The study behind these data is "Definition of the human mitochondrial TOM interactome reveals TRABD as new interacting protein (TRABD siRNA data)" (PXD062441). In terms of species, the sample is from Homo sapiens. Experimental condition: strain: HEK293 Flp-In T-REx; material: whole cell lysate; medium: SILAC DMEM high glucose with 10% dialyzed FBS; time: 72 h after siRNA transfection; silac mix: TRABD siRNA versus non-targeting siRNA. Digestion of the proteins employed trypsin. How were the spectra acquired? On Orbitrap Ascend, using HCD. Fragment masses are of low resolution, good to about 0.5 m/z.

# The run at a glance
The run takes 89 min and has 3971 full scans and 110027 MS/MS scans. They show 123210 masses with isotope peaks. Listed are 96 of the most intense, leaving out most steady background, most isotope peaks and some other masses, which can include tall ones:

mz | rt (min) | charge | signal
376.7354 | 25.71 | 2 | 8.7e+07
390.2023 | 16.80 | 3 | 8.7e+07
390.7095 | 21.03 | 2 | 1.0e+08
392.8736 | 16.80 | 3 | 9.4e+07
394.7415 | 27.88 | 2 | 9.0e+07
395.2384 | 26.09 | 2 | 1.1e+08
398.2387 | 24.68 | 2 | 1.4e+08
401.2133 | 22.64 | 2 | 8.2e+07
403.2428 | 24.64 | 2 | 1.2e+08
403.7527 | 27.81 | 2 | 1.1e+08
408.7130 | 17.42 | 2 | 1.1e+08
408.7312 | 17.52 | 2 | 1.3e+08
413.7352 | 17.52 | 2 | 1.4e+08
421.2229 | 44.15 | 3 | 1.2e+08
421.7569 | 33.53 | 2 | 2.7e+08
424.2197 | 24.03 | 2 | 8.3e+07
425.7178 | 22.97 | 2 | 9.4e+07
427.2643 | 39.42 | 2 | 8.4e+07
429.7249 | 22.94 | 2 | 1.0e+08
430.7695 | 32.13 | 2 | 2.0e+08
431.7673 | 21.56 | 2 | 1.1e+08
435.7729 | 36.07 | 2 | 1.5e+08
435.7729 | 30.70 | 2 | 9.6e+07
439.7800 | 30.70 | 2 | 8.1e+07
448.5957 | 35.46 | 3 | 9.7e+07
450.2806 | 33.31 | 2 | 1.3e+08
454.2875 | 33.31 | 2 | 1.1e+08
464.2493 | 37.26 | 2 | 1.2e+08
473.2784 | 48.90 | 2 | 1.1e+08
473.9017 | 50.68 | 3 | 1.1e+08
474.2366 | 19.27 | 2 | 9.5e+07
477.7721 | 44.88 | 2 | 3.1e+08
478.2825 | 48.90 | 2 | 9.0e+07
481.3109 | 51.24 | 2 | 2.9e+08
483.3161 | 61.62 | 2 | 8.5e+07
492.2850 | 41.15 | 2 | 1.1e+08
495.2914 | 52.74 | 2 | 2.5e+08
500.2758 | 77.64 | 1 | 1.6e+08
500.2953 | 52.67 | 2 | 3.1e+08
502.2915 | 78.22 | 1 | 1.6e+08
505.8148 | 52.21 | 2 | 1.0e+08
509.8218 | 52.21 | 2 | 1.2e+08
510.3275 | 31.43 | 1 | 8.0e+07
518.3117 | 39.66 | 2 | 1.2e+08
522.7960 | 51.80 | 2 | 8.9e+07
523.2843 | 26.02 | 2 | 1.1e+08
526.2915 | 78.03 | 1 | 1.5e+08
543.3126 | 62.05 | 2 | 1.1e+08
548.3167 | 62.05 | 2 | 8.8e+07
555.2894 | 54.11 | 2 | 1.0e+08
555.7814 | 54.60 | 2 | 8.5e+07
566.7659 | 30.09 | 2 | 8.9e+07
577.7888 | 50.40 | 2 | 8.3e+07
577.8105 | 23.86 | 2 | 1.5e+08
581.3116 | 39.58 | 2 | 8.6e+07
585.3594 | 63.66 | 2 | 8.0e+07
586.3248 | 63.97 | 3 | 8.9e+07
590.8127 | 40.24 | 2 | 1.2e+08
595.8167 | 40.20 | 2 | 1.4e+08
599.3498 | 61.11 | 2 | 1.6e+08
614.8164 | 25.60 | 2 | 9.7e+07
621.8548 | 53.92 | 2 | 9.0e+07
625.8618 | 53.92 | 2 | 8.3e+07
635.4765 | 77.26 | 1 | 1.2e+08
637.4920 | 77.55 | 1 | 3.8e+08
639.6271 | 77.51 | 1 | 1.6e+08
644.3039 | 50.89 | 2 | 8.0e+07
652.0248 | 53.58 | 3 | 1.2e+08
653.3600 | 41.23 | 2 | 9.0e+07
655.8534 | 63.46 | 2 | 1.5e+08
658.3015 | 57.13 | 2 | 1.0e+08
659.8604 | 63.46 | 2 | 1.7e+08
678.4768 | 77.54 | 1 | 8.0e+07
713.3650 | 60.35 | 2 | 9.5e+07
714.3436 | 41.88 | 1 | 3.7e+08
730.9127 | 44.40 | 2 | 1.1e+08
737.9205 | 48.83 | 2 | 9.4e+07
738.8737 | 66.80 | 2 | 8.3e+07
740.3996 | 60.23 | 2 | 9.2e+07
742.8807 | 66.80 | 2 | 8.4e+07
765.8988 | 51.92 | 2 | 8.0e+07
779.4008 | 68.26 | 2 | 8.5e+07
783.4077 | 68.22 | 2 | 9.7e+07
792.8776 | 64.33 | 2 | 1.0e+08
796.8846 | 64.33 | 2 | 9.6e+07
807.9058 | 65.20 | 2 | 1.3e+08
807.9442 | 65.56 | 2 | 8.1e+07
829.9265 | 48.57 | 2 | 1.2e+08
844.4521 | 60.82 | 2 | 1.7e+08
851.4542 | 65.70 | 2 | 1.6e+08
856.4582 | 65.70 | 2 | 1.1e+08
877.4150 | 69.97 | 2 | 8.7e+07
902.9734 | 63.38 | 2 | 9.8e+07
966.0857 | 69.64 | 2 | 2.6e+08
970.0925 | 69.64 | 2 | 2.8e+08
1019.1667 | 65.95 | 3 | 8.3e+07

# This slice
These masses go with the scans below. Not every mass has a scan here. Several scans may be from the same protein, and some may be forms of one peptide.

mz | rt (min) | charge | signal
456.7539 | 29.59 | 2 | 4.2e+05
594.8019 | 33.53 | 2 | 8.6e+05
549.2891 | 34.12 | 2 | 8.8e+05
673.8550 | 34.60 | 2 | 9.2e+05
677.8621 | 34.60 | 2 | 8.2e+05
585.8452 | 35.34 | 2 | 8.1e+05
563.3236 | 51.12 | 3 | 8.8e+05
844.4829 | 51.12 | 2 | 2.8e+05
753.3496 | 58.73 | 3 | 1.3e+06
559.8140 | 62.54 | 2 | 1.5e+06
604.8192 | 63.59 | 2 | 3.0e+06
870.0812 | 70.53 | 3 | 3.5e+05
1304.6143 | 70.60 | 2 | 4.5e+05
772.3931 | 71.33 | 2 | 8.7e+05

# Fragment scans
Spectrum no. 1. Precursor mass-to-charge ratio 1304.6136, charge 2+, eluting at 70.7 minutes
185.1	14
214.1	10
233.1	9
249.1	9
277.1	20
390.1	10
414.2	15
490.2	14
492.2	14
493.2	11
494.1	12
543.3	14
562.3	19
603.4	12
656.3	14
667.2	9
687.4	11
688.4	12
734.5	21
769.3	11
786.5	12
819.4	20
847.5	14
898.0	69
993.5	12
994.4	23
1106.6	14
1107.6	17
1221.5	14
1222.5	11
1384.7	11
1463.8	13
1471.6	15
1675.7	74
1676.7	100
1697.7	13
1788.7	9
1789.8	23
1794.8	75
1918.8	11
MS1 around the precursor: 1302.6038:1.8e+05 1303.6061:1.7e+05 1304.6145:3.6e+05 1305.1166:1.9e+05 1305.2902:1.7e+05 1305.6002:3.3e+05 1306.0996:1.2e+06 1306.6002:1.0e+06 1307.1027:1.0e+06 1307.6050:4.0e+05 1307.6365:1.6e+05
Match: LFEYGGFPPESNYLFLGDYVDR[Label:13C(6)15N(4)]
Probability correct: 0.99
Alternative assignments: none close
From: Serine/threonine-protein phosphatase PP1-alpha catalytic subunit (PPP1CA, P62136) (or a close relative)
Assignments: 1794.8 (y15); 898.0 (y15++); 994.4 (y8); 734.5 (y6); 562.3 (y4); 1107.6 (y9); 1471.6 (y12); 185.1 (y1); 847.5 (y7); 1697.7 (y14); 786.5 (a7); 1384.7 (y11); 390.1 (b3); 233.1 (a2); 667.2 (b6)

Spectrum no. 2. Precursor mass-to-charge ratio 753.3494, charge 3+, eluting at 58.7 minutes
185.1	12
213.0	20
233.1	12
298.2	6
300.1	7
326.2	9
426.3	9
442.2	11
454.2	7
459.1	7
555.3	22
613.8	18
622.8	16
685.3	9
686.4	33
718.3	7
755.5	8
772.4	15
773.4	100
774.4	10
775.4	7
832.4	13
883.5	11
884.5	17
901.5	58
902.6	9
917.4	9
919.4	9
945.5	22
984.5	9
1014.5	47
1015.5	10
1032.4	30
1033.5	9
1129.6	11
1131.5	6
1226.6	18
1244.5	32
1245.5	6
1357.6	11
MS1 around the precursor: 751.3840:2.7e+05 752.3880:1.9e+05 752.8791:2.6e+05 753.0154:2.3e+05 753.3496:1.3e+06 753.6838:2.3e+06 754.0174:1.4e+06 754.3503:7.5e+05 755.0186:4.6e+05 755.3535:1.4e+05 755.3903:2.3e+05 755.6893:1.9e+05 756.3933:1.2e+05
Match: IFC[Carbamidomethyl]C[Carbamidomethyl]HGGLSPDLQSMEQIR[Label:13C(6)15N(4)]
Probability correct: 0.99
Alternative assignments: none close
From: Serine/threonine-protein phosphatase PP1-alpha catalytic subunit (PPP1CA, P62136) (or a close relative)
Assignments: 773.4 (y6); 901.5 (y7); 1014.5 (y8); 686.4 (y5); 1244.5 (b11); 1032.4 (b9); 945.5 (b8); 555.3 (y4); 613.8 (y10++ or b11-H2O++); 1226.6 (y10); 884.5 (y7-NH3); 622.8 (b11++); 832.4 (b7); 185.1 (y1); 1129.6 (y9 or b10); 1357.6 (b12); 883.5 (y7-H2O); 774.4 (y6 13C); 1015.5 (y8 13C); 919.4 (y16++); 1033.5 (b9 13C); 426.3 (y3); 902.6 (y7 13C); 755.5 (y6-H2O); 718.3 (b5); 1245.5 (b11 13C); 298.2 (y2)

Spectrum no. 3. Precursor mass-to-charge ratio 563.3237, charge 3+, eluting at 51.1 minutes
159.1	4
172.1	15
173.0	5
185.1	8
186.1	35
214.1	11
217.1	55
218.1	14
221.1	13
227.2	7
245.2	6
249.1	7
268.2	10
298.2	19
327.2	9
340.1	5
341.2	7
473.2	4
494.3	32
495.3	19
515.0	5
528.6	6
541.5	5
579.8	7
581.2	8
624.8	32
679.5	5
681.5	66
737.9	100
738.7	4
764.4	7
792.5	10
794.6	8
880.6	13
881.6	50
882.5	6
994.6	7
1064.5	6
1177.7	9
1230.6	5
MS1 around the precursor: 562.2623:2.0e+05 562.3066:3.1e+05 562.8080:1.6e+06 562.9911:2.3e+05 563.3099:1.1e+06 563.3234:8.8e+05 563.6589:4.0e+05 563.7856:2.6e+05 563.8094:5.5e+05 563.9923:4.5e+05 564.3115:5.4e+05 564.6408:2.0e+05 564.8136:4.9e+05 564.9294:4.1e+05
Match: NVIISSAAER[Label:13C(6)15N(4)]PLEIR[Label:13C(6)15N(4)]
Probability correct: 0.90
Alternative assignments: none close
From: Ribonuclease P protein subunit p30 (RPP30, P78346)
Assignments: 737.9 (y13++); 681.5 (y12++); 186.1 (a2); 624.8 (y11++); 298.2 (y2); 221.1 (b4++); 214.1 (b2); 327.2 (b3); 581.2 (y10++); 185.1 (y1); 1230.6 (y11-H2O)

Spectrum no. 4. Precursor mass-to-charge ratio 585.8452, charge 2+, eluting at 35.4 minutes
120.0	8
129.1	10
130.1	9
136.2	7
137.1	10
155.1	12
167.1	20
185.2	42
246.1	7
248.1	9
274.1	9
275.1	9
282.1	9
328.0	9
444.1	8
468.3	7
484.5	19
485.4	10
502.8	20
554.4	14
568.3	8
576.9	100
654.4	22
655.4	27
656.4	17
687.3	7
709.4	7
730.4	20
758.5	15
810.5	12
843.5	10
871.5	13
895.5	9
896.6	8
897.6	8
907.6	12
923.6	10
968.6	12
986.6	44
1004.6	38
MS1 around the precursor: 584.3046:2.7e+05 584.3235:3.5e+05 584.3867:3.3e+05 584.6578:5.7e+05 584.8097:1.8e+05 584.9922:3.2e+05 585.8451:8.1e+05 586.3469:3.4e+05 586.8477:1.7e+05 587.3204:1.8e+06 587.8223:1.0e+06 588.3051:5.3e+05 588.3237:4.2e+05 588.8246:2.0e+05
Match: R[Label:13C(6)15N(4)]PPINVAIDR[Label:13C(6)15N(4)]
Probability correct: 0.99
Alternative assignments: none close
From: Ribonuclease P protein subunit p30 (RPP30, P78346)
Assignments: 576.9 (p-H2O++); 986.6 (b9); 185.2 (y1); 1004.6 (y9); 502.8 (y9++); 167.1 (y1-H2O); 758.5 (b7); 871.5 (b8); 810.5 (y7); 968.6 (b9-H2O); 907.6 (y8); 282.1 (y2-H2O); 246.1 (b2-H2O); 687.3 (b6)

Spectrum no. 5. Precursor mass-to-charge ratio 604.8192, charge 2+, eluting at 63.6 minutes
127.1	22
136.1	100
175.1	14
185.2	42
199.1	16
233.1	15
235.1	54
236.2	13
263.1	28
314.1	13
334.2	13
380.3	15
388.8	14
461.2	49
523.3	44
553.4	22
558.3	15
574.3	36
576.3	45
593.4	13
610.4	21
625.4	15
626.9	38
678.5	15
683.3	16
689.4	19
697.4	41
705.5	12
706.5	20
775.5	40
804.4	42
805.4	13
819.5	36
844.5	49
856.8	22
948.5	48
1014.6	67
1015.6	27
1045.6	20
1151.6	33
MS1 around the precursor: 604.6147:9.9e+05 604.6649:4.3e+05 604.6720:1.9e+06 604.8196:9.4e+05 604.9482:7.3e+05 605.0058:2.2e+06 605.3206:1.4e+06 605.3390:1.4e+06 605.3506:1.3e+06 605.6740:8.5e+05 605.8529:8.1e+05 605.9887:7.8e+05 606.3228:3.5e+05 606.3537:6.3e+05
Match: YPENFFLLR[Label:13C(6)15N(4)]
Probability correct: 0.99
Alternative assignments: none close
From: Serine/threonine-protein phosphatase PP1-alpha catalytic subunit (PPP1CA, P62136) (or a close relative)
Assignments: 948.5 (y7); 523.3 (y8++); 185.2 (y1); 819.5 (y6); 1045.6 (y8); 233.1 (a2); 558.3 (y4); 705.5 (y5)

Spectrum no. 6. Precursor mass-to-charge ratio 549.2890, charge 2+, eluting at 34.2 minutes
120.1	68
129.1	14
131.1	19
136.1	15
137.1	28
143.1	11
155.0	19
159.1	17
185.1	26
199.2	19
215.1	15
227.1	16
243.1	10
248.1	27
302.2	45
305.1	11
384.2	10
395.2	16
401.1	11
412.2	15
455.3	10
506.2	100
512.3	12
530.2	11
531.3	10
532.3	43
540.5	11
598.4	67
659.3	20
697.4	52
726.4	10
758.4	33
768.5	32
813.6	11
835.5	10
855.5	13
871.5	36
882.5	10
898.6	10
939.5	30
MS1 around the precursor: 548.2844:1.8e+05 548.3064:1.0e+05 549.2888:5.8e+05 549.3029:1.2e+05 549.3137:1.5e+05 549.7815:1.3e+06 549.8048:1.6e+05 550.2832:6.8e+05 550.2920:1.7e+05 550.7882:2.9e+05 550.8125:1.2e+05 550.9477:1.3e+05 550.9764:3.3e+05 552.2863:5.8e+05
Match: SAGNAVWLNR[Label:13C(6)15N(4)]
Probability correct: 0.99
Alternative assignments: none close
From: Tyrosine--tRNA ligase, mitochondrial (YARS2, Q9Y2Z4)
Assignments: 506.2 (y9++); 598.4 (y4); 697.4 (y5); 302.2 (a4); 768.5 (y6); 939.5 (y8); 185.1 (y1); 131.1 (a2); 395.2 (y3-NH3); 412.2 (y3); 540.5 (p-H2O++); 401.1 (b5); 882.5 (y7); 384.2 (b5-NH3)

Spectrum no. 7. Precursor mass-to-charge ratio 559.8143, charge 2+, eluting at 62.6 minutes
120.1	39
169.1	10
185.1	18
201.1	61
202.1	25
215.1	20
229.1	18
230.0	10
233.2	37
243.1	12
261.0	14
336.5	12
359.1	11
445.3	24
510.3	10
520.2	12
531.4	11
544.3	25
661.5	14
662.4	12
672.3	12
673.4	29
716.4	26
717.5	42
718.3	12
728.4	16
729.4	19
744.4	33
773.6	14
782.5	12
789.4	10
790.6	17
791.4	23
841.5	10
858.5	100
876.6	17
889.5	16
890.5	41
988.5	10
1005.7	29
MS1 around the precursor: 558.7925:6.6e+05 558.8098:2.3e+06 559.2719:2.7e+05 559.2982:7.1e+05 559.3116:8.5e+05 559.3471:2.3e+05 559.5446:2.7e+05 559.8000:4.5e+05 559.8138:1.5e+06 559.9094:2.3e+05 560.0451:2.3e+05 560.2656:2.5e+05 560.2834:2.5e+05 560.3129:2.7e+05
Match: IFNAEVLFR[Label:13C(6)15N(4)]
Probability correct: 0.99
Alternative assignments: none close
From: Developmentally-regulated GTP-binding protein 2 (DRG2, P55039)
Assignments: 858.5 (y7); 120.1 (F immonium); 233.2 (a2); 744.4 (y6); 673.4 (y5); 1005.7 (y8); 544.3 (y4); 445.3 (y3); 185.1 (y1); 243.1 (b2-H2O); 988.5 (y8-NH3)

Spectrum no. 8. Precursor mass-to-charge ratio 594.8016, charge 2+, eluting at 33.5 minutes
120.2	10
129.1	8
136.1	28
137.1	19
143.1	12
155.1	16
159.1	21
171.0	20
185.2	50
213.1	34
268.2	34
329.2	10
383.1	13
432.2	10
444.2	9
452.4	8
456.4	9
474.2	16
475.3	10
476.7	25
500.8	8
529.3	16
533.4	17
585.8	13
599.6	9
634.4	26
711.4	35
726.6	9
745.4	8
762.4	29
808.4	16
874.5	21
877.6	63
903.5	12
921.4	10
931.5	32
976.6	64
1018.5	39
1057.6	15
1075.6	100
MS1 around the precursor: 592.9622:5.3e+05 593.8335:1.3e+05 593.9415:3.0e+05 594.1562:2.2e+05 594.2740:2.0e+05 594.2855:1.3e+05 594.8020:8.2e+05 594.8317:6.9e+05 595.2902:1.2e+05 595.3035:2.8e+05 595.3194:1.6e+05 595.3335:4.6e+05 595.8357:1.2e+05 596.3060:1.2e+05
Match: IGSGYDNVDIK[Label:13C(6)15N(2)]
Probability correct: 0.99
Alternative assignments: none close
From: C-terminal-binding protein 2 (CTBP2, P56545)
Assignments: 1075.6 (y10); 1018.5 (y9); 711.4 (y6); 268.2 (y2); 931.5 (y8); 136.1 (Y immonium); 874.5 (y7); 171.0 (b2); 155.1 (y1); 529.3 (y10-H2O++); 1057.6 (y10-H2O); 585.8 (p-H2O++); 383.1 (y3); 143.1 (a2); 903.5 (b9-H2O); 921.4 (b9); 500.8 (y9-H2O++)

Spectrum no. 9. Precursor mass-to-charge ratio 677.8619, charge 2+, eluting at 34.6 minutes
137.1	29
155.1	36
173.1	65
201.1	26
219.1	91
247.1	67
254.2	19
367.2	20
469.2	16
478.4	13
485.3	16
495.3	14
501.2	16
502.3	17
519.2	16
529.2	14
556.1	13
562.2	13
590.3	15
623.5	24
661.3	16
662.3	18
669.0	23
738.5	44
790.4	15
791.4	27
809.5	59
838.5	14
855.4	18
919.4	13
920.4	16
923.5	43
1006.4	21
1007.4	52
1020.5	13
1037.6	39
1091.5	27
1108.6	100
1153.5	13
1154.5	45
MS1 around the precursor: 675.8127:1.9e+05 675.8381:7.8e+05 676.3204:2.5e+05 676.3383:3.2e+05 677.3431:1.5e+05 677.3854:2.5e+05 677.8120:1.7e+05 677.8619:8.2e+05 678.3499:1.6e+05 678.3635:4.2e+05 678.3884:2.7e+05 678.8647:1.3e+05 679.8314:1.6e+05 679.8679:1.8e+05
Match: VFANNADQQLVK[Label:13C(6)15N(2)]
Probability correct: 0.99
Alternative assignments: none close
From: PCI domain-containing protein 2 (PCID2, Q5JVF3)
Assignments: 1108.6 (y10); 219.1 (a2); 247.1 (b2); 809.5 (y7); 738.5 (y6); 923.5 (y8); 1037.6 (y9); 155.1 (y1); 137.1 (y1-H2O); 1091.5 (y10-NH3); 791.4 (y7-H2O); 623.5 (y5); 669.0 (p-H2O++); 367.2 (y3); 254.2 (y2); 519.2 (y9++); 529.2 (b5-NH3); 495.3 (y4); 478.4 (y4-NH3); 1020.5 (y9-NH3)

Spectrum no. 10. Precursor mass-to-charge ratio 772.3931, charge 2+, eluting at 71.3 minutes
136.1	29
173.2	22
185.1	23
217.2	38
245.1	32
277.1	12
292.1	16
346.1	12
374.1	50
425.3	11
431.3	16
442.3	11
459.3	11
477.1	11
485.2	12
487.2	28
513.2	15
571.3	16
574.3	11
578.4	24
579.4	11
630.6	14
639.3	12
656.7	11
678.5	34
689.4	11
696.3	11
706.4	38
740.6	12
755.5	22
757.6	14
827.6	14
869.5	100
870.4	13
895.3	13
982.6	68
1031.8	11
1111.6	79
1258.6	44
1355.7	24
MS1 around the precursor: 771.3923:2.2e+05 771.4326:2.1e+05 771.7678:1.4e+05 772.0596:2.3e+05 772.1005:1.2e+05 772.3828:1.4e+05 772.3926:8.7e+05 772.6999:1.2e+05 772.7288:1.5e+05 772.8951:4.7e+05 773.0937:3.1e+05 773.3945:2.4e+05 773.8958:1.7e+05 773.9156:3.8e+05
Match: TSPFELYQFFVR[Label:13C(6)15N(4)]
Probability correct: 0.99
Alternative assignments: none close
From: Tyrosine--tRNA ligase, mitochondrial (YARS2, Q9Y2Z4)
Assignments: 869.5 (y6); 1111.6 (y8); 982.6 (y7); 1258.6 (y9); 706.4 (y5); 678.5 (y10++); 136.1 (Y immonium); 1355.7 (y10); 578.4 (y4); 185.1 (y1); 431.3 (y3); 870.4 (y6 13C); 689.4 (y5-NH3); 579.4 (y4 13C)

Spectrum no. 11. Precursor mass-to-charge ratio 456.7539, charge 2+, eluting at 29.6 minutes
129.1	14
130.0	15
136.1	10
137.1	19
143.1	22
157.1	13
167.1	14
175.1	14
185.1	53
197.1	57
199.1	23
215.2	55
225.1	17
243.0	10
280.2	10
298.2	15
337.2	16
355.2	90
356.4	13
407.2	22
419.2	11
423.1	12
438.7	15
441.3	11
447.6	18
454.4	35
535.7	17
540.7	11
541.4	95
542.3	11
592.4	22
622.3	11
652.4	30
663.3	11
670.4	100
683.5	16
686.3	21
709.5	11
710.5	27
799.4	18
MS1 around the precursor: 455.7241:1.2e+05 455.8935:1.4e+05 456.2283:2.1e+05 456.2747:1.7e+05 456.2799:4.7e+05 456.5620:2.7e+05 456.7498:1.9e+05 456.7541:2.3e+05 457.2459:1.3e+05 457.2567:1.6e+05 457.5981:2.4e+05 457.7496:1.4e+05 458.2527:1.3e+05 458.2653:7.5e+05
Match: ELESVGIR[Label:13C(6)15N(4)]
Probability correct: 0.99
Alternative assignments: none close
From: Developmentally-regulated GTP-binding protein 2 (DRG2, P55039)
Assignments: 670.4 (y6); 541.4 (y5); 355.2 (y3); 215.2 (a2); 185.1 (y1); 454.4 (y4); 652.4 (y6-H2O); 710.5 (b7-H2O); 225.1 (b2-H2O); 337.2 (y3-H2O); 298.2 (y2); 167.1 (y1-H2O); 441.3 (b4-H2O); 542.3 (y5 13C); 243.0 (b2); 280.2 (y2-H2O)

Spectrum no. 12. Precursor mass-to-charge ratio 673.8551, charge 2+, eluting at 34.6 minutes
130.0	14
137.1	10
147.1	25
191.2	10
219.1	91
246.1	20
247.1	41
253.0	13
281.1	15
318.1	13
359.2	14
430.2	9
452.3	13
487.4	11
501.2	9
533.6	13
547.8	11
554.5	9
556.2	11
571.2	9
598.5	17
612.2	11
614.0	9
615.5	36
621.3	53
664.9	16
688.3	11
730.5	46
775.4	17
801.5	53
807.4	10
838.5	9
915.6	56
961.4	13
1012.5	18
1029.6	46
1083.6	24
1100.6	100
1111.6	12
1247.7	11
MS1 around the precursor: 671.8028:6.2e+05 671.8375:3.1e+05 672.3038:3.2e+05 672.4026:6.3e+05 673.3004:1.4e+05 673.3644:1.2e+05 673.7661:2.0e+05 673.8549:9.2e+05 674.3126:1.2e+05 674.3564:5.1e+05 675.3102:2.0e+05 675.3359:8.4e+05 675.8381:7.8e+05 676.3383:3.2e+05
Compared with scan 9, this peptide measures about 8.01 Da lighter. Recurring here: that scan's b2. Shifted by that mass: scan 9's y1 to 147.1, y2 to 246.1, y3 to 359.2, y4 to 487.4, y5 to 615.5.
Match: VFANNADQQLVK
Probability correct: 0.99
Alternative assignments: none close
From: PCI domain-containing protein 2 (PCID2, Q5JVF3)
Assignments: 1100.6 (y10); 219.1 (a2); 915.6 (y8); 801.5 (y7); 1029.6 (y9); 730.5 (y6); 247.1 (b2); 615.5 (y5); 147.1 (y1); 1083.6 (y10-NH3 or b10-H2O); 246.1 (y2); 1012.5 (y9-NH3); 664.9 (p-H2O++); 130.0 (y1-NH3); 359.2 (y3); 318.1 (b3); 487.4 (y4); 1247.7 (y11)

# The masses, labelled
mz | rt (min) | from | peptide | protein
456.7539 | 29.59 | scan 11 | ELESVGIR[Label:13C(6)15N(4)] | DRG2
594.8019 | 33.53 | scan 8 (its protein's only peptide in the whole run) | IGSGYDNVDIK[Label:13C(6)15N(2)] | CTBP2 (rests on one peptide)
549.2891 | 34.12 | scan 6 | SAGNAVWLNR[Label:13C(6)15N(4)] | YARS2
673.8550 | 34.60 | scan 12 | VFANNADQQLVK | PCID2
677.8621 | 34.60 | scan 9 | VFANNADQQLVK[Label:13C(6)15N(2)] | PCID2
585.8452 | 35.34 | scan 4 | R[Label:13C(6)15N(4)]PPINVAIDR[Label:13C(6)15N(4)] | RPP30
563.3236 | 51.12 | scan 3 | NVIISSAAER[Label:13C(6)15N(4)]PLEIR[Label:13C(6)15N(4)] | RPP30
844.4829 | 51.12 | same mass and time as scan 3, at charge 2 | NVIISSAAER[Label:13C(6)15N(4)]PLEIR[Label:13C(6)15N(4)] | RPP30
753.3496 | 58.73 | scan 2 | IFC[Carbamidomethyl]C[Carbamidomethyl]HGGLSPDLQSMEQIR[Label:13C(6)15N(4)] | PPP1CA (or a close relative)
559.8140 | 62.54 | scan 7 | IFNAEVLFR[Label:13C(6)15N(4)] | DRG2
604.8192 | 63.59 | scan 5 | YPENFFLLR[Label:13C(6)15N(4)] | PPP1CA (or a close relative)
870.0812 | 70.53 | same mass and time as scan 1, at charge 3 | LFEYGGFPPESNYLFLGDYVDR[Label:13C(6)15N(4)] | PPP1CA (or a close relative)
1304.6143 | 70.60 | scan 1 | LFEYGGFPPESNYLFLGDYVDR[Label:13C(6)15N(4)] | PPP1CA (or a close relative)
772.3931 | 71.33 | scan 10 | TSPFELYQFFVR[Label:13C(6)15N(4)] | YARS2

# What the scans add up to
- Scans 1, 2 and 5: 3 peptides of Serine/threonine-protein phosphatase PP1-alpha catalytic subunit (PPP1CA, P62136). These scans cover residues 75-96, 114-122 and 169-187 of its 330 residues. Each could also come from a close relative.
- Scans 3 and 4: 2 peptides of Ribonuclease P protein subunit p30 (RPP30, P78346). These scans cover residues 139-148 and 184-198 of its 268 residues.
- Scans 6 and 10: 2 peptides of Tyrosine--tRNA ligase, mitochondrial (YARS2, Q9Y2Z4). These scans cover residues 285-294 and 297-308 of its 477 residues.
- Scans 7 and 11: 2 peptides of Developmentally-regulated GTP-binding protein 2 (DRG2, P55039). These scans cover residues 162-169 and 212-220 of its 364 residues.